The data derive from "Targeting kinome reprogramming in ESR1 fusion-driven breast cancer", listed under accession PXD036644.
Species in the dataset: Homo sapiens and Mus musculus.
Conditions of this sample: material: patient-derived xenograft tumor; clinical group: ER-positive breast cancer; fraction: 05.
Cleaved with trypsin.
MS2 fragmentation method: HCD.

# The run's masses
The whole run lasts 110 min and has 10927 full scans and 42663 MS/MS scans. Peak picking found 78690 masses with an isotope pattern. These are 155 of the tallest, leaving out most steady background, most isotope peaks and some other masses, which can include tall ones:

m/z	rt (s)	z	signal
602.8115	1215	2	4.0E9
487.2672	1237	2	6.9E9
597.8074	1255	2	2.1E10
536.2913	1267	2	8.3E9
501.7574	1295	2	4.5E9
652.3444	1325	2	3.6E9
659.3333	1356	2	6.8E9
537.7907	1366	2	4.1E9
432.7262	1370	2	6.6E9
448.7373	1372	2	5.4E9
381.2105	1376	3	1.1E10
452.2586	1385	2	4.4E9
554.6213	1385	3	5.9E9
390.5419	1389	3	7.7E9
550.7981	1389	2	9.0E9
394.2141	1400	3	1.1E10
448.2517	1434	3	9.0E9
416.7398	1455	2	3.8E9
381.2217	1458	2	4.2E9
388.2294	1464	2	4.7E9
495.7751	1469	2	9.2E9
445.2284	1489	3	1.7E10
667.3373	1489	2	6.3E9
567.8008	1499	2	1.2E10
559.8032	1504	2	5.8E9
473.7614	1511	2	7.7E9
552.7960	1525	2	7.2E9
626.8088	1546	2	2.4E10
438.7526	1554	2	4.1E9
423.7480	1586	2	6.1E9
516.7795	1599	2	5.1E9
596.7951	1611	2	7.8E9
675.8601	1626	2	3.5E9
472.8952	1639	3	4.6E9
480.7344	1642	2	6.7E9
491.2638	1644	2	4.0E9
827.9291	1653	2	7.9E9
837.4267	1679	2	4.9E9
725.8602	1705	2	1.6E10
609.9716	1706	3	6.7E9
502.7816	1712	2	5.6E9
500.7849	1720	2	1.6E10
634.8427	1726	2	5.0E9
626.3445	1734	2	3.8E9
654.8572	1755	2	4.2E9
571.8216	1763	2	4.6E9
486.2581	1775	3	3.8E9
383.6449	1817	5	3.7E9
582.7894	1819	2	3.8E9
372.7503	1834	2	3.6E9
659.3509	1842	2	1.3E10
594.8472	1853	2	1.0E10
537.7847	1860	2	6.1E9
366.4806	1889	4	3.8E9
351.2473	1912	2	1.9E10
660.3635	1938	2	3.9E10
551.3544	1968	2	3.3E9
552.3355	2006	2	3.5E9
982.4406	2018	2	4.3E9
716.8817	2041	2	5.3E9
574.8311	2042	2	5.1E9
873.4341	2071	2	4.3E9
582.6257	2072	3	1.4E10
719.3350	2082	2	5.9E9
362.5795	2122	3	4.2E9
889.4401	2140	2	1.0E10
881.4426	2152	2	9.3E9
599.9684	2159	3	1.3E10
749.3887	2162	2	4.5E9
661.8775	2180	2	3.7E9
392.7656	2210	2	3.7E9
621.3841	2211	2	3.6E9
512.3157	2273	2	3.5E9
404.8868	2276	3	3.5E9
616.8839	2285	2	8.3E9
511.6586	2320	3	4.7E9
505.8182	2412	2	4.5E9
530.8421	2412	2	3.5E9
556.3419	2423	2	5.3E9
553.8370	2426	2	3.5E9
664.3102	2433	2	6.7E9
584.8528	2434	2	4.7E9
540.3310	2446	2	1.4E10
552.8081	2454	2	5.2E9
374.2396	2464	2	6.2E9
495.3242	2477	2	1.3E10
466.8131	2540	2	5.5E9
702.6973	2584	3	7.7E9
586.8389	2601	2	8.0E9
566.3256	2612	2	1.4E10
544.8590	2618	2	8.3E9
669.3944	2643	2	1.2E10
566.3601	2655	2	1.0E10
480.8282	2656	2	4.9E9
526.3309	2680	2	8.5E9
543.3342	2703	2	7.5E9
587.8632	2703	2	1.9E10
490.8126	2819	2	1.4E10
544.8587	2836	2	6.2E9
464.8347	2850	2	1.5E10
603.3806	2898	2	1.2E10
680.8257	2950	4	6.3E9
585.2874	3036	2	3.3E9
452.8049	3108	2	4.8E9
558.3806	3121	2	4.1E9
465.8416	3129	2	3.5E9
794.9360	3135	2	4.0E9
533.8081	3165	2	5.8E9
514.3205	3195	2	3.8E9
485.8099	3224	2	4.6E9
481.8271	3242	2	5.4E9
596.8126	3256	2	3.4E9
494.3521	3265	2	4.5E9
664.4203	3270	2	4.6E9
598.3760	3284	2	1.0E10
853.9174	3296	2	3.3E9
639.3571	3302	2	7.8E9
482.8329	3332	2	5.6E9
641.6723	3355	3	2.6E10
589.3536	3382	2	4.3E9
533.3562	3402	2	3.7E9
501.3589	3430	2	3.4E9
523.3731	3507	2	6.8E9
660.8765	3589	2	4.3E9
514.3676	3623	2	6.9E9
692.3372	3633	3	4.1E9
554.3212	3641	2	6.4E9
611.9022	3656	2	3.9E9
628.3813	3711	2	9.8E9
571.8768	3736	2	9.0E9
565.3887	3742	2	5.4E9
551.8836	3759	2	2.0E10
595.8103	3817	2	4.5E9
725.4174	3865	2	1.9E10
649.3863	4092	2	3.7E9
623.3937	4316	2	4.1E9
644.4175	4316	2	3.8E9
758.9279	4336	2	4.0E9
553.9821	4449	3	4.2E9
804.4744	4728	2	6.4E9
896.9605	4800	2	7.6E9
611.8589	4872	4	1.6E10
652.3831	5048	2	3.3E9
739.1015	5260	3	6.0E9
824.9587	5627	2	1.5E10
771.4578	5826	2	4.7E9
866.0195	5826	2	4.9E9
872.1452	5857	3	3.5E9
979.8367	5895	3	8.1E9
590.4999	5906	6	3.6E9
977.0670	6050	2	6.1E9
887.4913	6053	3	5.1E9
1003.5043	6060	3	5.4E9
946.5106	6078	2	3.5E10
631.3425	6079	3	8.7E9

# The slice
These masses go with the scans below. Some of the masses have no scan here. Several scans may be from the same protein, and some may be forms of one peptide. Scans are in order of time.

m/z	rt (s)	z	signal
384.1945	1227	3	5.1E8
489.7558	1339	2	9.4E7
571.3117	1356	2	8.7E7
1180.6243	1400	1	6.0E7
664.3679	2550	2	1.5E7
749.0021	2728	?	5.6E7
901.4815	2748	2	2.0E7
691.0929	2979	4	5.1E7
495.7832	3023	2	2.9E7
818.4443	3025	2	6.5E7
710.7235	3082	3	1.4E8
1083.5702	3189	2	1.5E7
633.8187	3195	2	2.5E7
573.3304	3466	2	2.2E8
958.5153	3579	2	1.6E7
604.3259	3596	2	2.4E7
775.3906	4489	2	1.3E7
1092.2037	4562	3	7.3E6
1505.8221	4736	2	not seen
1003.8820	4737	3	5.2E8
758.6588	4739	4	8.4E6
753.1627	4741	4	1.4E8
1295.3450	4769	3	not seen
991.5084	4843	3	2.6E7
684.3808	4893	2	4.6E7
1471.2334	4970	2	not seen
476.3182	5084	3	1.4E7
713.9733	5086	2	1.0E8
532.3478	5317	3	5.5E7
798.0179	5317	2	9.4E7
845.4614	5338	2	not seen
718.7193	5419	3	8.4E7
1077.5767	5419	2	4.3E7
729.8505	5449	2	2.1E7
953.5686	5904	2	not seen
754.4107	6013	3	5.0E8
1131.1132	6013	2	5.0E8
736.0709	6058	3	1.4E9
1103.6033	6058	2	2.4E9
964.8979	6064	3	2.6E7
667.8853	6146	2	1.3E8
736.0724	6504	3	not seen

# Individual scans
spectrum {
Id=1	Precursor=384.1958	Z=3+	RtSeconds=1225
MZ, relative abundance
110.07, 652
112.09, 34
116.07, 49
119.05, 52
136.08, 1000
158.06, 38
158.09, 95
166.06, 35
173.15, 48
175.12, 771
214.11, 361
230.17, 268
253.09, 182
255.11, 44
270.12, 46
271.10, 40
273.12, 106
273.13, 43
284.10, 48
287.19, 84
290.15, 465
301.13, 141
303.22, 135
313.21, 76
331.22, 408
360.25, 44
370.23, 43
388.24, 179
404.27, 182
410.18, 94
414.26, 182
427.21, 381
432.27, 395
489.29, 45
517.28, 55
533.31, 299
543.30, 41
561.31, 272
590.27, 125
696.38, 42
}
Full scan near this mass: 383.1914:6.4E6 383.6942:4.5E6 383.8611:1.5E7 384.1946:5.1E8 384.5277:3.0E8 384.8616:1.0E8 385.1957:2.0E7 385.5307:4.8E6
Peptide matches:
1. [TMT6plex]-TTEYHDR [fairly confident, 90%]
Protein: Bifunctional glutamate/proline--tRNA ligase (EPRS1, P07814)
What each peak is: [(136.08, "immonium Y"), (175.12, "y1"), (110.07, "immonium H"), (290.15, "y2"), (331.22, "b1"), (432.27, "b2"), (427.21, "y3"), (214.11, "y3 2+"), (533.31, "a3"), (561.31, "b3"), (230.17, "whole tag"), (414.26, "b2-H2O"), (404.27, "a2"), (253.09, "int(HD)"), (301.13, "int(YH)"), (303.22, "a1"), (590.27, "y4"), (273.12, "y2-NH3"), (158.09, "y1-NH3"), (410.18, "y3-NH3"), (273.13, "int(YH-CO)"), (543.30, "b3-H2O"), (112.09, "immonium R-NH3")]

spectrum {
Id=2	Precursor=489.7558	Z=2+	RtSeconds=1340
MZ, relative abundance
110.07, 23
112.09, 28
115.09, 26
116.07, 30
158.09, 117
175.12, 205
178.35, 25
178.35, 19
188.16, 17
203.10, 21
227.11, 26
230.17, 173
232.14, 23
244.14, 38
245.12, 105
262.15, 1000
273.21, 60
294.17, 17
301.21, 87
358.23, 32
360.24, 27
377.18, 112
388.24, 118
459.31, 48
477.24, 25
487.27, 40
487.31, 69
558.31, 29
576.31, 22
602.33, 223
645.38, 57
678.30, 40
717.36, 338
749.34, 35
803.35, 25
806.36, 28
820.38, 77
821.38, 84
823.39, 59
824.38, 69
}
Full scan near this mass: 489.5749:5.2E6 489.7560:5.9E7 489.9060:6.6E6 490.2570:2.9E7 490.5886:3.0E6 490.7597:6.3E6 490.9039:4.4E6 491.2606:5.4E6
Peptide matches:
1. [TMT6plex]-ASVDDSR [confident, 99%]
Protein: Ubiquitin-like modifier-activating enzyme 1 (UBA1, P22314) (or a close relative)
What each peak is: [(262.15, "y2"), (717.36, "b5"), (602.33, "b4"), (175.12, "y1"), (230.17, "whole tag"), (388.24, "b2"), (158.09, "y1-NH3"), (377.18, "y3"), (245.12, "y2-NH3"), (301.21, "b1"), (487.31, "b3"), (273.21, "a1"), (459.31, "a3"), (678.30, "y6"), (244.14, "y2-H2O"), (112.09, "immonium R-NH3"), (360.24, "a2")]

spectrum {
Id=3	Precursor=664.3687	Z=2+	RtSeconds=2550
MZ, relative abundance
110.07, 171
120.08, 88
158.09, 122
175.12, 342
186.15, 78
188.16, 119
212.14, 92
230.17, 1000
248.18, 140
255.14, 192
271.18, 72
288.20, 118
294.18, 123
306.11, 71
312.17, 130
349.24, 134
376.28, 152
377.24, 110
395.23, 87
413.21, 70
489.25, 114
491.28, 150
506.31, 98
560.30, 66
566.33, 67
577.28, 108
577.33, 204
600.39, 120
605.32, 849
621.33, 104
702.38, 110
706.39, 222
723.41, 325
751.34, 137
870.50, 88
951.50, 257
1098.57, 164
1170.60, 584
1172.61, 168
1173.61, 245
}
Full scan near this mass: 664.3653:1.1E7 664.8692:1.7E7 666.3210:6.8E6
Peptide matches:
1. [TMT6plex]-FGGNPPVTGPR [confident, 99%]
Protein: DNA-directed RNA polymerase I subunit RPA34 (POLR1G, O15446)
What each peak is: [(230.17, "whole tag"), (605.32, "b4"), (175.12, "y1"), (723.41, "y7"), (951.50, "y10"), (706.39, "y7-NH3"), (577.33, "a4"), (255.14, "y2-NH3"), (491.28, "b3"), (349.24, "a1"), (312.17, "y3-NH3"), (294.18, "int(PPV)"), (158.09, "y1-NH3"), (702.38, "b5"), (377.24, "b1"), (120.08, "immonium F"), (395.23, "int(PPVT)"), (413.21, "y4-NH3")]

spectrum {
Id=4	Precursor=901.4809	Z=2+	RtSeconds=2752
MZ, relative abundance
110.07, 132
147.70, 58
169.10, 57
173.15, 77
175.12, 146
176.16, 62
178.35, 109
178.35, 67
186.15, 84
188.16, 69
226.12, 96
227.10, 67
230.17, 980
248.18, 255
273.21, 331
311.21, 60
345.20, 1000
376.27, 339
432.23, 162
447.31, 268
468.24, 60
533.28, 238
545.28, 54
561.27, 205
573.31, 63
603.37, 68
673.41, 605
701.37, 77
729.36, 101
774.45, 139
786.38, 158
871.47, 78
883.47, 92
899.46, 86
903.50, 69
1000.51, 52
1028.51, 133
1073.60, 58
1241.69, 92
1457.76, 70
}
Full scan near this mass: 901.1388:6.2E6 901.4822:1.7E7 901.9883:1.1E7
Peptide matches:
1. [TMT6plex]-N[Deamidated]SEPAGLETPEAK[TMT6plex] [confident, 99%]
Protein: Bifunctional glutamate/proline--tRNA ligase (EPRS1, P07814)
What each peak is: [(345.20, "b1"), (230.17, "whole tag"), (673.41, "y4"), (376.27, "y1"), (447.31, "y2"), (533.28, "a3"), (561.27, "b3"), (432.23, "b2"), (786.38, "b6"), (774.45, "y5"), (1028.51, "b8"), (729.36, "b5"), (226.12, "int(PAG)"), (1241.69, "y10"), (899.46, "b7"), (871.47, "a7"), (701.37, "a5"), (1457.76, "y12"), (903.50, "y6"), (227.10, "int(EP)"), (468.24, "int(PAGLE)"), (1073.60, "y8"), (169.10, "int(PA)"), (1000.51, "a8")]

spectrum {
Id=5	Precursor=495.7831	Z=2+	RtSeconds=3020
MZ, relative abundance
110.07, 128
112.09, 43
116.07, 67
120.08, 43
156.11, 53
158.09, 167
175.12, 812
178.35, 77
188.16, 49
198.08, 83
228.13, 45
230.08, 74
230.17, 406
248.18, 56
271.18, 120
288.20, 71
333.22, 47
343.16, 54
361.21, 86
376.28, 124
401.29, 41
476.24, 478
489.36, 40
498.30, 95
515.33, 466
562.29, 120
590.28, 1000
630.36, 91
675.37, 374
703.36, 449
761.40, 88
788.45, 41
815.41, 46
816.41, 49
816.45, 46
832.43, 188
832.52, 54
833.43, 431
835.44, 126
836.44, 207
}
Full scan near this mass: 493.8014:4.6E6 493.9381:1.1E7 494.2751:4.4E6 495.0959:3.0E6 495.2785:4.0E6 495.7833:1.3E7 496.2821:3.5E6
Peptide matches:
1. [TMT6plex]-MDGIGIR [tentative, 55%]
2. [TMT6plex]-MDGGIIR [doubtful, 20%]
3. anything else [doubtful, 25%]
The order of two neighbouring residues is in doubt.
Protein: Isoform 2 of Myelin transcription factor 1 (Myt1, Q8CFC2-2, Mus musculus), if the peptide is right
What each peak is, assuming the first: [(175.12, "y1"), (476.24, "b2"), (515.33, "y5"), (703.36, "b5"), (230.17, "whole tag"), (675.37, "a5"), (158.09, "y1-NH3"), (271.18, "y2-NH3"), (498.30, "y5-NH3"), (630.36, "y6"), (361.21, "b1"), (288.20, "y2"), (343.16, "int(DGIG)"), (333.22, "a1"), (816.45, "b6"), (228.13, "int(GIG)"), (112.09, "immonium R-NH3"), (788.45, "a6")]

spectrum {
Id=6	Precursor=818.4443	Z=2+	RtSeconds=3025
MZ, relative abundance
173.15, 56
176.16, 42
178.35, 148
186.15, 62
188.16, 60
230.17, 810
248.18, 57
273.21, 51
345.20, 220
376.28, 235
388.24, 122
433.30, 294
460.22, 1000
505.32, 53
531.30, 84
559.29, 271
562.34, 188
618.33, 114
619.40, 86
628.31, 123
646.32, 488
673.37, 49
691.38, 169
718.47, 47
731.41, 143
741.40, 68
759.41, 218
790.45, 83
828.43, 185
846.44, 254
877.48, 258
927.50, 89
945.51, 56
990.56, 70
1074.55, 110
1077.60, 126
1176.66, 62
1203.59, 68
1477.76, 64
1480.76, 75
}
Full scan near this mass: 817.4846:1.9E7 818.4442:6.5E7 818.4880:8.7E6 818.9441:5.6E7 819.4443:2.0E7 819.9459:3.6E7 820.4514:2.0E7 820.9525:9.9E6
Peptide matches:
1. [TMT6plex]-DDVSISVEEGK[TMT6plex] [confident, 99%]
Protein: Bifunctional glutamate/proline--tRNA ligase (EPRS1, P07814)
What each peak is: [(460.22, "b2"), (230.17, "whole tag"), (646.32, "b4"), (433.30, "y2"), (559.29, "b3"), (877.48, "y6"), (846.44, "b6"), (376.28, "y1"), (345.20, "b1"), (759.41, "b5"), (562.34, "y3"), (828.43, "b6-H2O"), (691.38, "y4"), (731.41, "a5"), (1077.60, "y8"), (628.31, "b4-H2O"), (618.33, "a4"), (1074.55, "b8"), (927.50, "b7-H2O"), (531.30, "a3"), (790.45, "y5"), (990.56, "y7"), (741.40, "b5-H2O"), (1203.59, "b9"), (1176.66, "y9"), (945.51, "b7"), (673.37, "y4-H2O")]

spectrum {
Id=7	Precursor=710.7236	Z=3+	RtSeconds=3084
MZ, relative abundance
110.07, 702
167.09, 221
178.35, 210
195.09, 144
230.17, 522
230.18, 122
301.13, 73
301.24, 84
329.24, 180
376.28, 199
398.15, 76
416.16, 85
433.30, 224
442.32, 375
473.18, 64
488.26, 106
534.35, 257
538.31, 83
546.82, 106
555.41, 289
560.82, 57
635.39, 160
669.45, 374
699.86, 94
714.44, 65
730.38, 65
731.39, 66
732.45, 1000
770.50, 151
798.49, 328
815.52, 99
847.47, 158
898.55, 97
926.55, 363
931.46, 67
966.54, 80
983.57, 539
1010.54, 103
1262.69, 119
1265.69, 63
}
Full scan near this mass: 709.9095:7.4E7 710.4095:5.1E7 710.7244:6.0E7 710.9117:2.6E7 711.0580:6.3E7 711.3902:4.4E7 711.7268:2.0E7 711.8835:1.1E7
Peptide matches:
1. [TMT6plex]-VLLNEQGHYDPTTGK[TMT6plex] [confident, 99%]
Protein: Complement C1q tumor necrosis factor-related protein 5 (C1qtnf5, Q8K479, Mus musculus)
What each peak is: [(732.45, "y5"), (110.07, "immonium H"), (983.57, "b7"), (230.17, "whole tag"), (442.32, "b2"), (669.45, "b4"), (926.55, "b6"), (798.49, "b5"), (555.41, "b3"), (534.35, "y3"), (433.30, "y2"), (167.09, "int(GH-CO)"), (376.28, "y1"), (329.24, "b1"), (635.39, "y4"), (847.47, "y6"), (770.50, "a5"), (195.09, "int(GH)"), (1010.54, "y7"), (898.55, "a6"), (699.86, "b10 2+"), (416.16, "int(HYD)"), (301.24, "a1"), (966.54, "b7-NH3"), (301.13, "int(HY)"), (714.44, "y5-H2O"), (473.18, "int(GHYD)"), (1265.69, "b9-H2O"), (560.82, "b8 2+")]

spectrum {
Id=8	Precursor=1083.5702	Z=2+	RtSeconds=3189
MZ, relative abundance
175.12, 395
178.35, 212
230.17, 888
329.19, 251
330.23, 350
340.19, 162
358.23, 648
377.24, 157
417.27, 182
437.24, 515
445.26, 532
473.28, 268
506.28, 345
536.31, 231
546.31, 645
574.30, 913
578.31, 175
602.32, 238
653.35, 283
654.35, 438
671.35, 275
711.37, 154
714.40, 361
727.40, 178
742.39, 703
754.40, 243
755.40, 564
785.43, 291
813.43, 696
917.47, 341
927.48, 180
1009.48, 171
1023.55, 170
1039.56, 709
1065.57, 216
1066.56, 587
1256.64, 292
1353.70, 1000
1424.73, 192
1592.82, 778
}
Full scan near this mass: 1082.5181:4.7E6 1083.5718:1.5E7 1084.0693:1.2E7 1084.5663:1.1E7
Peptide matches:
1. [TMT6plex]-QSEPAAPPLEVSEEQVAR [fairly confident, 90%]
Protein: Ubiquitin-associated domain-containing protein 2 (UBAC2, Q8NBM4)
What each peak is: [(1353.70, "y12"), (574.30, "b3"), (230.17, "whole tag"), (1592.82, "y15"), (742.39, "b5"), (813.43, "b6"), (358.23, "b1"), (546.31, "a3"), (445.26, "b2"), (437.24, "int(PPLE)"), (175.12, "y1"), (714.40, "a5"), (330.23, "a1"), (917.47, "y8"), (1256.64, "y11"), (785.43, "a6"), (653.35, "b4-H2O"), (671.35, "b4"), (473.28, "y4"), (602.32, "y5"), (536.31, "int(PPLEV)"), (1424.73, "y13"), (417.27, "a2"), (340.19, "int(PLE)")]

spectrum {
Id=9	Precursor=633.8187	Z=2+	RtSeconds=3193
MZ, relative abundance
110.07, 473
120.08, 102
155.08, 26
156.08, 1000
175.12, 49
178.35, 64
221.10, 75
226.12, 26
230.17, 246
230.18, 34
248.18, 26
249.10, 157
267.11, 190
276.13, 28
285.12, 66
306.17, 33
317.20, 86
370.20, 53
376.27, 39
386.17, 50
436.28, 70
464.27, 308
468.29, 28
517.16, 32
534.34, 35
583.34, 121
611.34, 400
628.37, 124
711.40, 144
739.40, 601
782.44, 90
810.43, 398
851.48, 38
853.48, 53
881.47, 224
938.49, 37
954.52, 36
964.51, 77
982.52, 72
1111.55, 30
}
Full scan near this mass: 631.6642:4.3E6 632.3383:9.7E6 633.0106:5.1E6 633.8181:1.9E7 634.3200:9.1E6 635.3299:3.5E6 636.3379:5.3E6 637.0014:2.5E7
Peptide matches:
1. [TMT6plex]-SFFQAATEH [confident, 99%]
Protein: Epiplakin (EPPK1, P58107)
What each peak is: [(156.08, "y1"), (739.40, "b4"), (110.07, "immonium H"), (611.34, "b3"), (810.43, "b5"), (464.27, "b2"), (230.17, "whole tag"), (881.47, "b6"), (267.11, "y2-H2O"), (711.40, "a4"), (583.34, "a3"), (120.08, "immonium F"), (782.44, "a5"), (317.20, "b1"), (964.51, "b7-H2O"), (982.52, "b7"), (436.28, "a2"), (285.12, "y2"), (853.48, "a6"), (386.17, "y3"), (954.52, "a7"), (1111.55, "b8"), (276.13, "int(FQ)")]

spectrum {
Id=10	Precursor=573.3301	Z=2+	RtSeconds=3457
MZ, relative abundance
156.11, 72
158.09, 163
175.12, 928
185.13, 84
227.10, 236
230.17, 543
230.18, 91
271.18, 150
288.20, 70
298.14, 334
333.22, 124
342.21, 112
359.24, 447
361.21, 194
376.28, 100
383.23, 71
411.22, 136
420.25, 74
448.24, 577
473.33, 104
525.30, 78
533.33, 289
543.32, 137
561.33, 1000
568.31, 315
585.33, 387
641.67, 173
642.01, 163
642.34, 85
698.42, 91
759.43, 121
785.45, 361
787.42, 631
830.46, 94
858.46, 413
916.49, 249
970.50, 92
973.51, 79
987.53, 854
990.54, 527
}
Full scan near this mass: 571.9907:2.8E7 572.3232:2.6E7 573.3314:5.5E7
Peptide matches:
1. [TMT6plex]-MSIPEALR [confident, 99%]
Protein: Epiplakin (EPPK1, P58107)
What each peak is: [(561.33, "b3"), (175.12, "y1"), (787.42, "b5"), (448.24, "b2"), (230.17, "whole tag"), (359.24, "y3"), (858.46, "b6"), (585.33, "y5"), (785.45, "y7"), (298.14, "int(PEA)"), (568.31, "y5-NH3"), (533.33, "a3"), (227.10, "int(PE)"), (361.21, "b1"), (158.09, "y1-NH3"), (271.18, "y2-NH3"), (543.32, "b3-H2O"), (411.22, "int(IPEA)"), (333.22, "a1"), (759.43, "a5"), (342.21, "y3-NH3"), (830.46, "a6"), (698.42, "y6"), (185.13, "int(AL)"), (420.25, "a2"), (288.20, "y2")]

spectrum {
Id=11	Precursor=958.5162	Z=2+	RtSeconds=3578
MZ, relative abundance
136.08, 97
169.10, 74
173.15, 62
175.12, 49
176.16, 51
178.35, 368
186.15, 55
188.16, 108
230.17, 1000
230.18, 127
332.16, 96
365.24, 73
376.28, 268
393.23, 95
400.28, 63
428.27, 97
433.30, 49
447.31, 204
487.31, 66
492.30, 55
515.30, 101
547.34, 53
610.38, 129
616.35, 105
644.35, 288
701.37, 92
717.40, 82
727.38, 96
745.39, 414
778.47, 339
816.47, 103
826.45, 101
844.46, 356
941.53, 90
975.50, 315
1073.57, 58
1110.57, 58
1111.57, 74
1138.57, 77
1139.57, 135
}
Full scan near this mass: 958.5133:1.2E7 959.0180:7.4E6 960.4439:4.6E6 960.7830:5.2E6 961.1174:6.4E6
Peptide matches:
1. [TMT6plex]-PTSETVMYPAYAK[TMT6plex] [confident, 99%]
Protein: Bifunctional glutamate/proline--tRNA ligase (EPRS1, P07814)
What each peak is: [(230.17, "whole tag"), (745.39, "b5"), (844.46, "b6"), (778.47, "y5"), (975.50, "b7"), (644.35, "b4"), (376.28, "y1"), (447.31, "y2"), (610.38, "y3"), (616.35, "a4"), (816.47, "a6"), (515.30, "b3"), (826.45, "b6-H2O"), (428.27, "b2"), (136.08, "immonium Y"), (332.16, "int(YPA)"), (727.38, "b5-H2O"), (701.37, "y10 2+"), (941.53, "y6"), (717.40, "a5"), (1138.57, "b8"), (1111.57, "a8 M+1"), (169.10, "int(PA)"), (487.31, "a3"), (400.28, "a2"), (1110.57, "a8")]

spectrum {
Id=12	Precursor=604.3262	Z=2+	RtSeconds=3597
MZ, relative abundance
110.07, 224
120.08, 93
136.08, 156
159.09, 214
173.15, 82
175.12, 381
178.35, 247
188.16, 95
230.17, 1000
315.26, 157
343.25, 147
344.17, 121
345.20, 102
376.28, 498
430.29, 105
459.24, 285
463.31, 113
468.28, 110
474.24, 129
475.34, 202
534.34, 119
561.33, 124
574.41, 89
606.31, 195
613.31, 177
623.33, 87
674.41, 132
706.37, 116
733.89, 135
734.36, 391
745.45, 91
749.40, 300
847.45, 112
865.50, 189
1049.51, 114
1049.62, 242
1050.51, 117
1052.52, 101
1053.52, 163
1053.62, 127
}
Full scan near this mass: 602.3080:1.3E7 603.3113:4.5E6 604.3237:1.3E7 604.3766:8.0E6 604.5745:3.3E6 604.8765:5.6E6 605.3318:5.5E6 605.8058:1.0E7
Peptide matches:
1. [TMT6plex]-NDFQIWR [confident, 99%]
Protein: Ubiquitin-associated domain-containing protein 2 (UBAC2, Q8NBM4)
What each peak is: [(230.17, "whole tag"), (734.36, "b4"), (175.12, "y1"), (749.40, "y5"), (459.24, "b2"), (159.09, "immonium W"), (606.31, "b3"), (344.17, "y2-NH3"), (706.37, "a4"), (847.45, "b5"), (120.08, "immonium F")]

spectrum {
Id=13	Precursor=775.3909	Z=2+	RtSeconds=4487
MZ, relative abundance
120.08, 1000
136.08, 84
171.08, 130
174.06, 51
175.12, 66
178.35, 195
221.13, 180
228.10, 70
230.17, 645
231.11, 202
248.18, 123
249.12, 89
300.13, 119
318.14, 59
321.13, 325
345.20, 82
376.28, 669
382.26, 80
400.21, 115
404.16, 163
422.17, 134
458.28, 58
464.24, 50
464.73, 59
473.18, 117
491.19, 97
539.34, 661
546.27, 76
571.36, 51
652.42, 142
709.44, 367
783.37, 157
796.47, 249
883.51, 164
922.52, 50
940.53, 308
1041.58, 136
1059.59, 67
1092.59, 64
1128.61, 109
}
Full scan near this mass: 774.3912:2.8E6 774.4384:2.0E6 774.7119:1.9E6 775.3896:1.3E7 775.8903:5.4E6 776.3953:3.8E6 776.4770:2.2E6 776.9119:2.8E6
Peptide matches:
1. [Acetyl]-MFTSTGSSGLYK[TMT6plex] [confident, 99%]
Protein: Ubiquitin-associated domain-containing protein 2 (UBAC2, Q8NBM4)
What each peak is: [(120.08, "immonium F"), (376.28, "y1"), (539.34, "y2"), (230.17, "whole tag"), (709.44, "y4"), (321.13, "b2"), (940.53, "y7"), (796.47, "y5"), (231.11, "int(FT-H2O)"), (221.13, "int(FT-CO)"), (883.51, "y6"), (404.16, "b3-H2O"), (652.42, "y3"), (1041.58, "y8"), (422.17, "b3"), (1128.61, "y9"), (491.19, "b4-H2O"), (249.12, "int(FT)"), (136.08, "immonium Y"), (174.06, "b1"), (922.52, "y7-H2O")]

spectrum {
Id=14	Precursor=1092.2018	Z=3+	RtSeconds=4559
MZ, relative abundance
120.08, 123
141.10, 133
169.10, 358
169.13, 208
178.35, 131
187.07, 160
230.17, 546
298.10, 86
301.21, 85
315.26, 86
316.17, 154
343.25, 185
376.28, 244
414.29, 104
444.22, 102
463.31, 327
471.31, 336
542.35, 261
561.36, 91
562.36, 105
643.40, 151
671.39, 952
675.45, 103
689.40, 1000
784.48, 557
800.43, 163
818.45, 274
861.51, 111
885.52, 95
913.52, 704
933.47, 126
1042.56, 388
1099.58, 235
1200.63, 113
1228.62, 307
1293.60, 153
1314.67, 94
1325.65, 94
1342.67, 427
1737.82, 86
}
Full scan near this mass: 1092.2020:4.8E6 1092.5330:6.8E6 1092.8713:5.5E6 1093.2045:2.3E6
Peptide matches:
1. [TMT6plex]-LQAELEEGENPVPAFQSDGTDEPESK[TMT6plex] [confident, 99%]
Protein: Nonsense-mediated mRNA decay factor SMG5 (SMG5, Q9UPR3)
What each peak is: [(689.40, "y4"), (671.39, "b4"), (913.52, "b6"), (784.48, "b5"), (230.17, "whole tag"), (1342.67, "b10"), (1042.56, "b7"), (169.10, "int(PA)"), (471.31, "b2"), (463.31, "y2"), (1228.62, "b9"), (818.45, "y5"), (542.35, "b3"), (376.28, "y1"), (1099.58, "b8"), (343.25, "b1"), (800.43, "y5-H2O"), (187.07, "int(EG)"), (316.17, "int(PAF)"), (1293.60, "y10"), (643.40, "a4"), (141.10, "int(PA-CO)"), (933.47, "y6"), (120.08, "immonium F"), (1200.63, "a9"), (444.22, "int(PAFQ)"), (885.52, "a6"), (1325.65, "b10-NH3"), (1314.67, "a10"), (315.26, "a1")]

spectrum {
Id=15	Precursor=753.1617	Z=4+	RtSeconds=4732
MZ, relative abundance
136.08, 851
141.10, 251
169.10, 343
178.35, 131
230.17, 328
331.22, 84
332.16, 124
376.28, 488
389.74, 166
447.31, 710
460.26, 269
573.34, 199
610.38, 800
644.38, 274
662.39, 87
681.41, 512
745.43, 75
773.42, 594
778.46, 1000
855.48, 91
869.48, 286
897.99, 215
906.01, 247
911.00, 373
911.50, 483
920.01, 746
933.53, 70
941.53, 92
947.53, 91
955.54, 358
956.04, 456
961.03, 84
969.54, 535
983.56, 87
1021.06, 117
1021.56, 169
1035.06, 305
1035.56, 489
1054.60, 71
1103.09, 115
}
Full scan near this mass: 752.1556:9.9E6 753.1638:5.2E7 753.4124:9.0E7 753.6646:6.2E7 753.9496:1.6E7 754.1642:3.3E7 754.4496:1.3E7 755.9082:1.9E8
Relative to scan 11, this peptide measures about 1093.60 Da heavier. Recurring here: that scan's y1, y2, y3, y5 and y6.
Peptide matches:
1. [TMT6plex]-TELAEPIAIRPTSETVMYPAYAK[TMT6plex] [confident, 99%]
Protein: Bifunctional glutamate/proline--tRNA ligase (EPRS1, P07814)
What each peak is: [(778.46, "y5"), (136.08, "immonium Y"), (610.38, "y3"), (920.01, "b15 2+"), (447.31, "y2"), (773.42, "b5"), (969.54, "b16 2+"), (681.41, "y4"), (1035.56, "b17 2+ M+1"), (376.28, "y1"), (911.50, "b15-NH3 2+"), (911.00, "b15-H2O 2+"), (169.10, "int(PA)"), (230.17, "whole tag"), (1035.06, "b17 2+"), (869.48, "b14 2+"), (644.38, "b4"), (460.26, "b2"), (141.10, "int(PA-CO)"), (573.34, "b3"), (389.74, "y5 2+"), (332.16, "int(YPA)"), (941.53, "y6"), (662.39, "b10 2+"), (983.56, "b7"), (961.03, "b16-NH3 2+"), (331.22, "b1"), (745.43, "a5"), (1054.60, "b8")]

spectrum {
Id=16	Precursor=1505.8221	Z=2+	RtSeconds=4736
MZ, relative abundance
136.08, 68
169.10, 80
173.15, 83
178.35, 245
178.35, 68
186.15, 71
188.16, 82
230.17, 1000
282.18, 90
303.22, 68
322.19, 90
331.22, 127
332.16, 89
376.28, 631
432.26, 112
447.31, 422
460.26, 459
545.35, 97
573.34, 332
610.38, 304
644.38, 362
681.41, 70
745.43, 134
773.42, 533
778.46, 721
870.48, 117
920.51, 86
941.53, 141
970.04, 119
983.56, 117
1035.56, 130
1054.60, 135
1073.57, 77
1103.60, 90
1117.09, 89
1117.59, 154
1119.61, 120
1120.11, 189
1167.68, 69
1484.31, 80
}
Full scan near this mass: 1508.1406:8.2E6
Peptide matches:
1. [TMT6plex]-TELAEPIAIRPTSETVMYPAYAK[TMT6plex] at M+1 [confident, 99%]
Protein: Bifunctional glutamate/proline--tRNA ligase (EPRS1, P07814)
What each peak is: [(230.17, "whole tag"), (778.46, "y5"), (376.28, "y1"), (773.42, "b5"), (460.26, "b2"), (447.31, "y2"), (644.38, "b4"), (573.34, "b3"), (610.38, "y3"), (941.53, "y6"), (1054.60, "b8"), (745.43, "a5"), (331.22, "b1"), (983.56, "b7"), (870.48, "b6"), (432.26, "a2"), (545.35, "a3"), (282.18, "int(PIA)"), (332.16, "int(YPA)"), (169.10, "int(PA)"), (681.41, "y4"), (1167.68, "b9"), (303.22, "a1"), (136.08, "immonium Y")]

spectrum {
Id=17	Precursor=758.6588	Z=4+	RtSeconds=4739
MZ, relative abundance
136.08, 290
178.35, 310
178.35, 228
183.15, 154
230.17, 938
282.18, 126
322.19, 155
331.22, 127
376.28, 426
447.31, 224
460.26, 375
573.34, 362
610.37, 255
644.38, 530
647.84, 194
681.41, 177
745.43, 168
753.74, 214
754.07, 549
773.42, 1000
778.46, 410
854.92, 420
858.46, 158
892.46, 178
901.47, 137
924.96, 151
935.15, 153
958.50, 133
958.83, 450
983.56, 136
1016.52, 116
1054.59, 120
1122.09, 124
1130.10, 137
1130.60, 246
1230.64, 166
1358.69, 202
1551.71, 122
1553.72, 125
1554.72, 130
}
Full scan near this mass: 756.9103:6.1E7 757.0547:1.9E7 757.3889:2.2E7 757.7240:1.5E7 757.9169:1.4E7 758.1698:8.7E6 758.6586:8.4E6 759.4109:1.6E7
Against scan 15, this peptide measures about 21.99 Da heavier. Recurring here: scan 15's b5, b7, b8, y1, y2, y3, y4 and y5.
Peptide matches:
1. [TMT6plex]-TELAEPIAIRPTSETVMYPAYAK[TMT6plex] with a sodium ion in place of a proton (+21.982 Da); the site is not settled [fairly confident, 90%]
Protein: Bifunctional glutamate/proline--tRNA ligase (EPRS1, P07814)
What each peak is: [(773.42, "b5"), (230.17, "whole tag"), (754.07, "y18 3+ M+1"), (644.38, "b4"), (376.28, "y1"), (854.92, "y13 2+"), (778.46, "y5"), (460.26, "b2"), (573.34, "b3"), (136.08, "immonium Y"), (610.37, "y3"), (1130.60, "y18 2+ M+1"), (447.31, "y2"), (753.74, "y18 3+"), (681.41, "y4"), (745.43, "a5"), (1130.10, "y18 2+"), (983.56, "b7"), (331.22, "b1"), (282.18, "int(PIA)"), (1054.59, "b8"), (1016.52, "y16-NH3 2+")]

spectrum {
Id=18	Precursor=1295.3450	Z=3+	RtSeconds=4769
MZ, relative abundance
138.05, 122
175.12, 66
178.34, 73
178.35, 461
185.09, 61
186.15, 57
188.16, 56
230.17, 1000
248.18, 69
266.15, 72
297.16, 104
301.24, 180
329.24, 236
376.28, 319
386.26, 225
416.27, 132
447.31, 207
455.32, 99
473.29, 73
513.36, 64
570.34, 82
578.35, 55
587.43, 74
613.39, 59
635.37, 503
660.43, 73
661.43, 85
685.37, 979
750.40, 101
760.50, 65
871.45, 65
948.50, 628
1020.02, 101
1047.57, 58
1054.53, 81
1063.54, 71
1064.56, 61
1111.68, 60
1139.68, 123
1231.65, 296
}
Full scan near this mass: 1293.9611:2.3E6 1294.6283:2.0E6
Peptide matches:
1. [TMT6plex]-VSGPDPK[TMT6plex]PGSNC[Carbamidomethyl]SPAQSVLSEVPSVPTN[Deamidated]GMAK[TMT6plex] at M+1 [fairly confident, 90%]
Protein: Ubiquitin-like modifier-activating enzyme 1 (UBA1, P22314)
What each peak is: [(230.17, "whole tag"), (685.37, "b5"), (948.50, "y7"), (635.37, "y4"), (376.28, "y1"), (1231.65, "y10"), (329.24, "b1"), (447.31, "y2"), (301.24, "a1"), (416.27, "b2"), (1139.68, "b7"), (297.16, "int(PAQ)"), (750.40, "y5"), (455.32, "int(PK[TMT6plex])"), (570.34, "b4"), (1054.53, "b17-NH3 2+"), (473.29, "b3"), (871.45, "b13 2+"), (185.09, "int(SP)"), (1111.68, "a7"), (1047.57, "y8"), (578.35, "y3")]

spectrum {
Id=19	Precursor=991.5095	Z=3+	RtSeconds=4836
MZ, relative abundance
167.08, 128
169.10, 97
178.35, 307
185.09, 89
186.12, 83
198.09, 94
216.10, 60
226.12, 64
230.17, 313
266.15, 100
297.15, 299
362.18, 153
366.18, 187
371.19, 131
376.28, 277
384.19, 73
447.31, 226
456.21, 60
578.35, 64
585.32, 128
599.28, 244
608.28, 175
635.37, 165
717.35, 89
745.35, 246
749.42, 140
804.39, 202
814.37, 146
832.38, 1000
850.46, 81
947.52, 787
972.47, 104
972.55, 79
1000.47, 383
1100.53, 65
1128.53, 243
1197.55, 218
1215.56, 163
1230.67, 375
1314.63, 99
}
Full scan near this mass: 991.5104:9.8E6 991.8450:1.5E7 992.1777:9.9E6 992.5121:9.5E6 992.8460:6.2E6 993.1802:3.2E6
Peptide matches:
1. [TMT6plex]-PGSNC[Carbamidomethyl]SPAQSVLSEVPSVPTNGMAK[TMT6plex] [confident, 99%]
Protein: Ubiquitin-like modifier-activating enzyme 1 (UBA1, P22314)
What each peak is: [(832.38, "b6"), (947.52, "y7"), (1000.47, "b8"), (1230.67, "y10"), (230.17, "whole tag"), (297.15, "int(PAQ)"), (376.28, "y1"), (745.35, "b5"), (1128.53, "b9"), (447.31, "y2"), (1197.55, "b10-H2O"), (804.39, "a6"), (635.37, "y4"), (1215.56, "b10"), (814.37, "b6-H2O"), (749.42, "y5"), (167.08, "int(SP-H2O)"), (585.32, "b4"), (972.47, "a8"), (1314.63, "b11"), (169.10, "int(PA)"), (198.09, "int(QS-H2O)"), (185.09, "int(SP)"), (717.35, "a5"), (850.46, "y6"), (384.19, "int(SPAQ)"), (1100.53, "a9"), (578.35, "y3"), (216.10, "int(QS)")]

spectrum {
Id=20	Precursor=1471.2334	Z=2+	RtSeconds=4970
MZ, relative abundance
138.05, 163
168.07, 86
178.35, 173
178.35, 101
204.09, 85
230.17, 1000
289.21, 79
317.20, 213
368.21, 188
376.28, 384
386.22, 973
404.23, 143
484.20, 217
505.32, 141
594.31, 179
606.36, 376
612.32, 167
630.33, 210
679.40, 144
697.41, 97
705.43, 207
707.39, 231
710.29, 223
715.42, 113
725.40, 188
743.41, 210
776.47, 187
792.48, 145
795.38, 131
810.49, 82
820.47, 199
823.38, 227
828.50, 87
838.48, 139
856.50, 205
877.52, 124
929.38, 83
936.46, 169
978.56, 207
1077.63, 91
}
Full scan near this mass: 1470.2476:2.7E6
Peptide matches:
1. [TMT6plex]-SS[Phospho]PELLPSGVTDENEVTTAVTEK[TMT6plex] [confident, 98%]
Protein: Epidermal growth factor receptor substrate 15 (EPS15, P42566)
What each peak is: [(230.17, "whole tag"), (386.22, "b2-H3PO4"), (376.28, "y1"), (606.36, "y3"), (823.38, "b5"), (710.29, "b4"), (484.20, "b2"), (317.20, "b1"), (978.56, "y7"), (705.43, "y4"), (725.40, "b5-H3PO4"), (776.47, "y5"), (936.46, "b6"), (612.32, "b4-H3PO4"), (505.32, "y2"), (838.48, "b6-H3PO4"), (795.38, "a5"), (877.52, "y6"), (1077.63, "y8"), (289.21, "a1")]

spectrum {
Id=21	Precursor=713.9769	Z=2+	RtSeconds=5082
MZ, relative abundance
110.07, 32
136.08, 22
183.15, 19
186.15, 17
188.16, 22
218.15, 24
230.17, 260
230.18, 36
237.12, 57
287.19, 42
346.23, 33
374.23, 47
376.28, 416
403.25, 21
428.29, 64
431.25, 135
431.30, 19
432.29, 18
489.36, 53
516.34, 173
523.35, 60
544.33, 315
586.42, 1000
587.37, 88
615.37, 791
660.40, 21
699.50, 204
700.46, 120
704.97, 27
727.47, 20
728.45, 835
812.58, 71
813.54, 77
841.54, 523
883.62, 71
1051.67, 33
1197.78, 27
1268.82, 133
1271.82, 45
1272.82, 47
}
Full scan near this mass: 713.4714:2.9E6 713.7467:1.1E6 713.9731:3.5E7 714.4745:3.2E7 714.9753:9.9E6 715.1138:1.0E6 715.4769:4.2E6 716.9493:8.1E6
Peptide matches:
1. [TMT6plex]-GSGLALLPLK[TMT6plex] [fairly confident, 90%]
Protein: Epiplakin (EPPK1, P58107)
What each peak is: [(586.42, "y3"), (728.45, "b6"), (615.37, "b5"), (841.54, "b7"), (376.28, "y1"), (544.33, "b4"), (230.17, "whole tag"), (699.50, "y4"), (516.34, "a4"), (431.25, "b3"), (700.46, "a6"), (587.37, "a5"), (813.54, "a7"), (812.58, "y5"), (883.62, "y6"), (489.36, "y2"), (374.23, "b2"), (287.19, "b1"), (1051.67, "b9"), (346.23, "a2"), (704.97, "precursor-H2O 2+"), (403.25, "a3")]

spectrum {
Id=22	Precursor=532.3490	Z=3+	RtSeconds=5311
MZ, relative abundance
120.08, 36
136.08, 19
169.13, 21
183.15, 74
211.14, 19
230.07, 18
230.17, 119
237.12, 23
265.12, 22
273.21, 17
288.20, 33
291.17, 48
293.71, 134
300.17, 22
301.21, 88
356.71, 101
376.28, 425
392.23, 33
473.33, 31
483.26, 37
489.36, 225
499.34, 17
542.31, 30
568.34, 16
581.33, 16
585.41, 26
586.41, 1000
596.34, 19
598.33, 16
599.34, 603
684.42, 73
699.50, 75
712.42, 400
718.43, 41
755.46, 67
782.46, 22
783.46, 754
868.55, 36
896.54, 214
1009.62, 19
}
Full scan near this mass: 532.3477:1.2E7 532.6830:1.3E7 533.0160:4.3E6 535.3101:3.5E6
Relative to scan 21, this peptide measures about 168.09 Da heavier. Shared peaks include that scan's y1, y2, y3 and y4. Shifted by that mass: scan 21's b2 to 542.31 (b4 here), b3 to 599.34 (b5 here), b4 to 712.42 (b6 here), b5 to 783.46 (b7 here), b6 to 896.54 (b8 here).
Peptide matches:
1. [TMT6plex]-APGSGLALLPLK[TMT6plex] [confident, 99%]
Protein: Epiplakin (EPPK1, P58107)
What each peak is: [(586.41, "y3"), (783.46, "b7"), (599.34, "b5"), (376.28, "y1"), (712.42, "b6"), (489.36, "y2"), (896.54, "b8"), (293.71, "y3 2+"), (230.17, "whole tag"), (301.21, "b1"), (699.50, "y4"), (183.15, "int(LP-CO)"), (684.42, "a6"), (755.46, "a7"), (483.26, "int(PGSGLA)"), (868.55, "a8"), (542.31, "b4"), (211.14, "int(LP)"), (1009.62, "b9"), (273.21, "a1"), (581.33, "b5-H2O")]

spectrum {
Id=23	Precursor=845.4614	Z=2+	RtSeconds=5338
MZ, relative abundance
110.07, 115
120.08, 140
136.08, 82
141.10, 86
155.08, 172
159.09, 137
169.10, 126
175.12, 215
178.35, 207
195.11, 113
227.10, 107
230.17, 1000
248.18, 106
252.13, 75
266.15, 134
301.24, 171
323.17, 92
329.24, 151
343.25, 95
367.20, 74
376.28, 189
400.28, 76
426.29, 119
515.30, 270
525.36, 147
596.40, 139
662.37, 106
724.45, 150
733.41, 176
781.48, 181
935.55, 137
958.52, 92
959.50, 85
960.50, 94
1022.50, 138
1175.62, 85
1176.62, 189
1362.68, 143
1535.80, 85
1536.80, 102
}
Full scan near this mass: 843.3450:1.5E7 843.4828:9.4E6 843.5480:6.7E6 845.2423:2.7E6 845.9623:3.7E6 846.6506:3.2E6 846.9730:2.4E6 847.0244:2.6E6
Peptide matches:
1. [TMT6plex]-VADFAPEVAWVTR [confident, 99%]
Protein: Bifunctional glutamate/proline--tRNA ligase (EPRS1, P07814)
What each peak is: [(230.17, "whole tag"), (515.30, "b3"), (175.12, "y1"), (733.41, "b5"), (301.24, "a1"), (329.24, "b1"), (120.08, "immonium F"), (159.09, "immonium W"), (662.37, "b4"), (960.50, "b7 M+1"), (1175.62, "y10"), (959.50, "b7"), (400.28, "b2")]

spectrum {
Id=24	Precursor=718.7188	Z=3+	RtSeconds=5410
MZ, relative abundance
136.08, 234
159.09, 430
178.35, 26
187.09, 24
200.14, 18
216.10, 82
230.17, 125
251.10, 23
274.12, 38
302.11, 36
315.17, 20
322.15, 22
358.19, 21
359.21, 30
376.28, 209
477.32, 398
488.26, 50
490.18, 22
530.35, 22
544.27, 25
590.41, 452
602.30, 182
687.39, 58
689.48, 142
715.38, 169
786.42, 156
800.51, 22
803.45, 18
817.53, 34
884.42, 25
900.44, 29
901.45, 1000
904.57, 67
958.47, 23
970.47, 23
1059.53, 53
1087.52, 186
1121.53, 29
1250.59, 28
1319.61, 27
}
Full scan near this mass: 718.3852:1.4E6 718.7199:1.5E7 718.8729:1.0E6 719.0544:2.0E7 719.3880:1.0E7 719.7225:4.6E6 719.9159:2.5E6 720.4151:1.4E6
Peptide matches:
1. [TMT6plex]-EENLADWYSQVITK[TMT6plex] [confident, 99%]
Protein: Bifunctional glutamate/proline--tRNA ligase (EPRS1, P07814)
What each peak is: [(901.45, "b6"), (590.41, "y3"), (159.09, "immonium W"), (477.32, "y2"), (136.08, "immonium Y"), (376.28, "y1"), (1087.52, "b7"), (602.30, "b3"), (715.38, "b4"), (786.42, "b5"), (689.48, "y4"), (230.17, "whole tag"), (216.10, "int(SQ)"), (904.57, "y6"), (687.39, "a4"), (1059.53, "a7"), (488.26, "b2"), (274.12, "int(DW-CO)"), (302.11, "int(DW)"), (817.53, "y5"), (359.21, "b1"), (1250.59, "b8"), (1319.61, "b9-H2O"), (884.42, "b6-NH3"), (251.10, "int(YS)"), (800.51, "y5-NH3"), (315.17, "int(SQV)")]

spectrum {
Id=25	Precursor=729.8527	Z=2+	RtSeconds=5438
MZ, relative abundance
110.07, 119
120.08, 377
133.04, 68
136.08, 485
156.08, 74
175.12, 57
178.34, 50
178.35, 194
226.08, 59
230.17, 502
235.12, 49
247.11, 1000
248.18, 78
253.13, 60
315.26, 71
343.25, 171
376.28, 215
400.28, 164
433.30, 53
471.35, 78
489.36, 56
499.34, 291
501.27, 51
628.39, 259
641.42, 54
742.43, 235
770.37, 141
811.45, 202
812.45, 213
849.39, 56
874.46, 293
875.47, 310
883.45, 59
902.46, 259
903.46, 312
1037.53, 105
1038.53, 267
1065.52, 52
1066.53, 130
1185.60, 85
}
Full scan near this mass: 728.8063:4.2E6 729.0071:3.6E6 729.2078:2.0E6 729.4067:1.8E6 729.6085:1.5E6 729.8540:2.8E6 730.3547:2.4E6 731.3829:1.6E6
Peptide matches:
1. [TMT6plex]-LGVENC[Carbamidomethyl]YFPM [confident, 99%]
Protein: Bifunctional glutamate/proline--tRNA ligase (EPRS1, P07814)
What each peak is: [(247.11, "y2"), (230.17, "whole tag"), (136.08, "immonium Y"), (120.08, "immonium F"), (875.47, "a6 M+1"), (874.46, "a6"), (499.34, "b3"), (902.46, "b6"), (628.39, "b4"), (742.43, "b5"), (343.25, "b1"), (400.28, "b2"), (1037.53, "a7"), (471.35, "a3"), (315.26, "a1"), (133.04, "immonium C(cam)"), (1065.52, "b7")]

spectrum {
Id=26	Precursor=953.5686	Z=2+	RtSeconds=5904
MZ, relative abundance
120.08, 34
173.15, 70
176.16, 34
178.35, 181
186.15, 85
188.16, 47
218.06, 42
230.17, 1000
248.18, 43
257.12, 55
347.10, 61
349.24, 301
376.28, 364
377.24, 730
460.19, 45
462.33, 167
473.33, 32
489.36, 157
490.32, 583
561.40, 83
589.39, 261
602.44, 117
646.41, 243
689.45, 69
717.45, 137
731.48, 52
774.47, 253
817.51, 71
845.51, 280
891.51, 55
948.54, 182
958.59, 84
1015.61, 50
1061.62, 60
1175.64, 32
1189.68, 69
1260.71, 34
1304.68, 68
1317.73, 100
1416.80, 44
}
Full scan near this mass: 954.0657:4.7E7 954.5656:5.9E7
Peptide matches:
1. [TMT6plex]-FLVGAGAIGC[Carbamidomethyl]ELLK[TMT6plex] [confident, 99%]
Protein: Ubiquitin-like modifier-activating enzyme 1 (UBA1, P22314) (or a close relative)
What each peak is: [(230.17, "whole tag"), (377.24, "b1"), (490.32, "b2"), (376.28, "y1"), (349.24, "a1"), (845.51, "b7"), (589.39, "b3"), (774.47, "b6"), (646.41, "b4"), (948.54, "y6"), (462.33, "a2"), (489.36, "y2"), (717.45, "b5"), (602.44, "y3"), (1317.73, "y11"), (958.59, "b8"), (561.40, "a3"), (817.51, "a7"), (689.45, "a5"), (1189.68, "y9"), (1304.68, "b11"), (347.10, "int(GC[Carbamidomethyl]E)"), (1061.62, "y7"), (257.12, "int(GAGA)"), (891.51, "y5"), (731.48, "y4"), (1015.61, "b9"), (460.19, "int(IGC[Carbamidomethyl]E)"), (1416.80, "y12"), (218.06, "int(GC[Carbamidomethyl])"), (1260.71, "y10"), (120.08, "immonium F"), (1175.64, "b10")]

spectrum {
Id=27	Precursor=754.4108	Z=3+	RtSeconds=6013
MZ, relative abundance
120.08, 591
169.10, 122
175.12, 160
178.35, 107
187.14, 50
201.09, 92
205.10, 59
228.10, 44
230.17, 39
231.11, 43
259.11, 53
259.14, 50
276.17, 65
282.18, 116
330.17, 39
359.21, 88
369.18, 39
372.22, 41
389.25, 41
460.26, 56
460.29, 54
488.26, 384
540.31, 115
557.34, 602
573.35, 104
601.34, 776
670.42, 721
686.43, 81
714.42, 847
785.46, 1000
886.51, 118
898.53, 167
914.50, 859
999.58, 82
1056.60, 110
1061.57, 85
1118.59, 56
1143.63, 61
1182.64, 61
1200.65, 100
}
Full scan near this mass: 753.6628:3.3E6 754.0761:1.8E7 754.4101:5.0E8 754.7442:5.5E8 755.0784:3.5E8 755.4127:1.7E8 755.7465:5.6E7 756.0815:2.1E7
Peptide matches:
1. [TMT6plex]-EELLAEFGSGTLDLPALTR [confident, 99%]
Protein: Epiplakin (EPPK1, P58107)
What each peak is: [(785.46, "b5"), (914.50, "b6"), (714.42, "b4"), (601.34, "b3"), (670.42, "y6"), (557.34, "y5"), (120.08, "immonium F"), (488.26, "b2"), (898.53, "y8"), (175.12, "y1"), (169.10, "int(PA)"), (886.51, "a6"), (282.18, "int(LPA)"), (540.31, "y5-NH3"), (1056.60, "y10"), (573.35, "a3"), (1200.65, "y12"), (201.09, "int(AE)"), (359.21, "b1"), (1061.57, "b7"), (999.58, "y9"), (686.43, "a4"), (276.17, "y2"), (1143.63, "y11"), (1182.64, "y12-H2O"), (205.10, "int(FG)"), (460.26, "a2"), (1118.59, "b8"), (460.29, "y4"), (259.14, "y2-NH3"), (372.22, "y3-NH3"), (389.25, "y3"), (230.17, "whole tag"), (330.17, "int(TLD)")]

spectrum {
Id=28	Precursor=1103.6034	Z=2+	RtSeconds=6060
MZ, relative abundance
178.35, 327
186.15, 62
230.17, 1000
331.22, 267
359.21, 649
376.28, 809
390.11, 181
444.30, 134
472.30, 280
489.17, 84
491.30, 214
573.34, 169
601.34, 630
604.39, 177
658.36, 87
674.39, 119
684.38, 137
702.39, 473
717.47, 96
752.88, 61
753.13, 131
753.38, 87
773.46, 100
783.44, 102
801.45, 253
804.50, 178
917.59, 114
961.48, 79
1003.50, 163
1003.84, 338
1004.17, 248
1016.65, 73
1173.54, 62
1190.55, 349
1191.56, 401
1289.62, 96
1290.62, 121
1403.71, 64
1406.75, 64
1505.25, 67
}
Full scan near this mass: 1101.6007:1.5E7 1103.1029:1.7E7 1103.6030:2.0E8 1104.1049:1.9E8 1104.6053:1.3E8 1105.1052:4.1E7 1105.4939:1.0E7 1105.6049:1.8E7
Peptide matches:
1. [TMT6plex]-ELETVC[Carbamidomethyl]NDVLSLLDK[TMT6plex] [confident, 99%]
Protein: 14-3-3 protein eta (YWHAH, Q04917)
What each peak is: [(230.17, "whole tag"), (376.28, "y1"), (359.21, "b1"), (601.34, "b3"), (702.39, "b4"), (1191.56, "b8 M+1"), (1190.55, "b8"), (472.30, "b2"), (331.22, "a1"), (801.45, "b5"), (491.30, "y2"), (390.11, "int(C[Carbamidomethyl]ND)"), (804.50, "y5"), (604.39, "y3"), (573.34, "a3"), (684.38, "b4-H2O"), (444.30, "a2"), (1290.62, "b9 M+1"), (674.39, "a4"), (917.59, "y6"), (783.44, "b5-H2O"), (773.46, "a5"), (1289.62, "b9"), (717.47, "y4"), (489.17, "int(VC[Carbamidomethyl]ND)"), (961.48, "b6"), (1016.65, "y7"), (1173.54, "b8-NH3")]

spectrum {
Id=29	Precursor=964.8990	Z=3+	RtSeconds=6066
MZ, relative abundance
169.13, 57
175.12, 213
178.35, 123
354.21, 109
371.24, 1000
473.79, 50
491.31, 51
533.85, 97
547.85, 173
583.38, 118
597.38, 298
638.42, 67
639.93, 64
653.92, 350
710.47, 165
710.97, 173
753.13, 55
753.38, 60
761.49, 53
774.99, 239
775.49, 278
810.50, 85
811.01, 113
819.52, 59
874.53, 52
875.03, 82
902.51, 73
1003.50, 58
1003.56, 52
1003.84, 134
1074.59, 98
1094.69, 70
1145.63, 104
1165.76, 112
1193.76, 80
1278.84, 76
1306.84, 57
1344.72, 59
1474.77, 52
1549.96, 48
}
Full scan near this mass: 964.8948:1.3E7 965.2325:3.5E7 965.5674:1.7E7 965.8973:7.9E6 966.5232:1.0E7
Peptide matches:
1. [TMT6plex]-GVLRPGTALVLLEAQAATGFVIDPVR [confident, 99%]
Protein: Epiplakin (EPPK1, P58107)
What each peak is: [(371.24, "y3"), (653.92, "b11 2+"), (597.38, "b10 2+"), (775.49, "b13 2+ M+1"), (774.99, "b13 2+"), (175.12, "y1"), (710.97, "b12 2+ M+1"), (547.85, "b9 2+"), (710.47, "b12 2+"), (811.01, "b14 2+ M+1"), (1165.76, "a10"), (354.21, "y3-NH3"), (1145.63, "y11"), (1074.59, "y10"), (810.50, "b14 2+"), (875.03, "b15 2+ M+1"), (1193.76, "b10"), (1278.84, "a11"), (902.51, "y8"), (1094.69, "b9"), (638.42, "b4-NH3"), (1344.72, "y13"), (1306.84, "b11"), (1003.56, "y9"), (874.53, "b15 2+"), (491.31, "b8 2+")]

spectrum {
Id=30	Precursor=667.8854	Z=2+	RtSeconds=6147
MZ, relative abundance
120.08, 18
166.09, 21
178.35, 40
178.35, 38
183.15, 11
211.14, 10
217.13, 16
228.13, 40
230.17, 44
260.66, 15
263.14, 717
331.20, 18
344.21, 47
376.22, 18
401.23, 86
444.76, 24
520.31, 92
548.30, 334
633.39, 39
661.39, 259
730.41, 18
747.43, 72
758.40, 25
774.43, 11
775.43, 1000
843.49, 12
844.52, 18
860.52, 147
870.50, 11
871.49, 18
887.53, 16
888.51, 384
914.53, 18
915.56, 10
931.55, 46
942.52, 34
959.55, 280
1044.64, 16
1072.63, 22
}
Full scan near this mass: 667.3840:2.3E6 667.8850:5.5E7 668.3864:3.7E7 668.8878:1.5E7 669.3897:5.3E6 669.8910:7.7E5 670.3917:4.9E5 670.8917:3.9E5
Peptide matches:
1. [TMT6plex]-NGFLNLALPF [confident, 99%]
Protein: Ubiquitin-like modifier-activating enzyme 1 (UBA1, P22314)
What each peak is: [(775.43, "b5"), (263.14, "y2"), (888.51, "b6"), (548.30, "b3"), (959.55, "b7"), (661.39, "b4"), (860.52, "a6"), (520.31, "a3"), (401.23, "b2"), (747.43, "a5"), (344.21, "b1"), (931.55, "a7"), (230.17, "whole tag"), (228.13, "int(LN)"), (633.39, "a4"), (942.52, "b7-NH3"), (758.40, "b5-NH3"), (1072.63, "b8"), (166.09, "y1"), (376.22, "y3"), (871.49, "b6-NH3"), (120.08, "immonium F"), (1044.64, "a8"), (870.50, "b6-H2O"), (183.15, "int(LP-CO)"), (211.14, "int(LP)")]

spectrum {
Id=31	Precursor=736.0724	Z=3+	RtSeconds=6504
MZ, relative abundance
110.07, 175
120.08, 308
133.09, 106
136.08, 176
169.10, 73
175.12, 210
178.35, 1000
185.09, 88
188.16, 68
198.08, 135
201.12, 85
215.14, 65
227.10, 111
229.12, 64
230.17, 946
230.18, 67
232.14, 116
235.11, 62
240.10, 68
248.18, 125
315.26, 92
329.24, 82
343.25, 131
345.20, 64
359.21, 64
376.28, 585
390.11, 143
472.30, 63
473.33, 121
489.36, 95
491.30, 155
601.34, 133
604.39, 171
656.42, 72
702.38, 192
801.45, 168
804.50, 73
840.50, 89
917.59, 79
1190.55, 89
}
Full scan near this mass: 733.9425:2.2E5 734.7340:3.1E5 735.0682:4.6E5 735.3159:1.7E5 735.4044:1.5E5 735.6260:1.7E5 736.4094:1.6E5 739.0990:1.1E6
The same neutral mass as scan 28, at another charge, but 7 min later. Recurring here: that scan's b4, b5, b8, y1, y2, y3, y5 and y6.
Peptide matches:
1. [TMT6plex]-ELETVC[Carbamidomethyl]NDVLSLLDK[TMT6plex] [confident, 99%]
Protein: 14-3-3 protein eta (YWHAH, Q04917)
What each peak is: [(230.17, "whole tag"), (376.28, "y1"), (702.38, "b4"), (604.39, "y3"), (801.45, "b5"), (491.30, "y2"), (390.11, "int(C[Carbamidomethyl]ND)"), (601.34, "b3"), (1190.55, "b8"), (917.59, "y6"), (804.50, "y5"), (359.21, "b1"), (472.30, "b2")]

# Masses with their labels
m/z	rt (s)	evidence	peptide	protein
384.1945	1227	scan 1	[TMT6plex]-TTEYHDR	EPRS1
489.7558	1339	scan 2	[TMT6plex]-ASVDDSR	UBA1 (or a close relative)
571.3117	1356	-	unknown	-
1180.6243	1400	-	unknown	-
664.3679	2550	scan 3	[TMT6plex]-FGGNPPVTGPR	POLR1G
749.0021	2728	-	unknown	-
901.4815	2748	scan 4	[TMT6plex]-N[Deamidated]SEPAGLETPEAK[TMT6plex]	EPRS1
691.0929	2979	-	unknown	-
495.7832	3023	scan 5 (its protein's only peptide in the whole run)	[TMT6plex]-MDGIGIR (uncertain)	Myt1, if the peptide is right (rests on one peptide)
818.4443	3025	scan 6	[TMT6plex]-DDVSISVEEGK[TMT6plex]	EPRS1
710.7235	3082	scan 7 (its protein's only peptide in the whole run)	[TMT6plex]-VLLNEQGHYDPTTGK[TMT6plex]	C1qtnf5 (rests on one peptide)
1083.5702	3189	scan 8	[TMT6plex]-QSEPAAPPLEVSEEQVAR	UBAC2
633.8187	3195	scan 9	[TMT6plex]-SFFQAATEH	EPPK1
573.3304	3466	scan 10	[TMT6plex]-MSIPEALR	EPPK1
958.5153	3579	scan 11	[TMT6plex]-PTSETVMYPAYAK[TMT6plex]	EPRS1
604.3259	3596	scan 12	[TMT6plex]-NDFQIWR	UBAC2
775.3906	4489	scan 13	[Acetyl]-MFTSTGSSGLYK[TMT6plex]	UBAC2
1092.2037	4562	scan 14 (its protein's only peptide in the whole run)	[TMT6plex]-LQAELEEGENPVPAFQSDGTDEPESK[TMT6plex]	SMG5 (rests on one peptide)
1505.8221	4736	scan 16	[TMT6plex]-TELAEPIAIRPTSETVMYPAYAK[TMT6plex] at M+1	EPRS1
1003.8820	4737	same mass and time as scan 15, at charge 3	[TMT6plex]-TELAEPIAIRPTSETVMYPAYAK[TMT6plex]	EPRS1
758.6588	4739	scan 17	[TMT6plex]-TELAEPIAIRPTSETVMYPAYAK[TMT6plex] with a sodium ion in place of a proton (+21.982 Da) (unlocalised)	EPRS1
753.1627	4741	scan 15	[TMT6plex]-TELAEPIAIRPTSETVMYPAYAK[TMT6plex]	EPRS1
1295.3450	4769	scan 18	[TMT6plex]-VSGPDPK[TMT6plex]PGSNC[Carbamidomethyl]SPAQSVLSEVPSVPTN[Deamidated]GMAK[TMT6plex] at M+1	UBA1
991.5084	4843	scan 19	[TMT6plex]-PGSNC[Carbamidomethyl]SPAQSVLSEVPSVPTNGMAK[TMT6plex]	UBA1
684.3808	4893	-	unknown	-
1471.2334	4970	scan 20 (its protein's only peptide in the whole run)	[TMT6plex]-SS[Phospho]PELLPSGVTDENEVTTAVTEK[TMT6plex]	EPS15 (rests on one peptide)
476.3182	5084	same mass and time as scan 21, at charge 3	[TMT6plex]-GSGLALLPLK[TMT6plex]	EPPK1
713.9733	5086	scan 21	[TMT6plex]-GSGLALLPLK[TMT6plex]	EPPK1
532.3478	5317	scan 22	[TMT6plex]-APGSGLALLPLK[TMT6plex]	EPPK1
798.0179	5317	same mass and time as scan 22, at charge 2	[TMT6plex]-APGSGLALLPLK[TMT6plex]	EPPK1
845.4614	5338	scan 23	[TMT6plex]-VADFAPEVAWVTR	EPRS1
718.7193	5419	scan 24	[TMT6plex]-EENLADWYSQVITK[TMT6plex]	EPRS1
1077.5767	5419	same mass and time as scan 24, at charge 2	[TMT6plex]-EENLADWYSQVITK[TMT6plex]	EPRS1
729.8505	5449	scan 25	[TMT6plex]-LGVENC[Carbamidomethyl]YFPM	EPRS1
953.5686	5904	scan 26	[TMT6plex]-FLVGAGAIGC[Carbamidomethyl]ELLK[TMT6plex]	UBA1 (or a close relative)
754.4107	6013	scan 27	[TMT6plex]-EELLAEFGSGTLDLPALTR	EPPK1
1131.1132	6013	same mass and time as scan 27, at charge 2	[TMT6plex]-EELLAEFGSGTLDLPALTR	EPPK1
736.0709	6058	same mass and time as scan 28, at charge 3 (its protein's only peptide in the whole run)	[TMT6plex]-ELETVC[Carbamidomethyl]NDVLSLLDK[TMT6plex]	YWHAH (rests on one peptide)
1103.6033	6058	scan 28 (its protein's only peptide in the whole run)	[TMT6plex]-ELETVC[Carbamidomethyl]NDVLSLLDK[TMT6plex]	YWHAH (rests on one peptide)
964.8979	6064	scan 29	[TMT6plex]-GVLRPGTALVLLEAQAATGFVIDPVR	EPPK1
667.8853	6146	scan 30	[TMT6plex]-NGFLNLALPF	UBA1
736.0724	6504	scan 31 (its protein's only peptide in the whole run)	[TMT6plex]-ELETVC[Carbamidomethyl]NDVLSLLDK[TMT6plex]	YWHAH (rests on one peptide)

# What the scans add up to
- Scans 1, 4, 6, 11, 15, 16, 17, 23, 24 and 25: 8 peptides of Bifunctional glutamate/proline--tRNA ligase (EPRS1, P07814). These scans cover residues 26-36, 396-402, 890-902, 1021-1034, 1071-1080, 1094-1106 and 1110-1132 of its 1512 residues.
- Scans 2, 18, 19, 26 and 30: 5 peptides of Ubiquitin-like modifier-activating enzyme 1 (UBA1, P22314). These scans cover residues 12-43, 472-485, 819-825 and 924-933 of its 1058 residues. 2 of the peptides could also come from a close relative.
- Scans 8, 12 and 13: 3 peptides of Ubiquitin-associated domain-containing protein 2 (UBAC2, Q8NBM4). These scans cover residues 1-12, 50-56 and 295-312 of its 344 residues.
- Scans 9, 10, 21, 22, 27 and 29: 6 peptides of Epiplakin (EPPK1, P58107). These scans cover residues 221-232, 300-308, 1585-1592, 2252-2277 and 2551-2569 of its 5088 residues.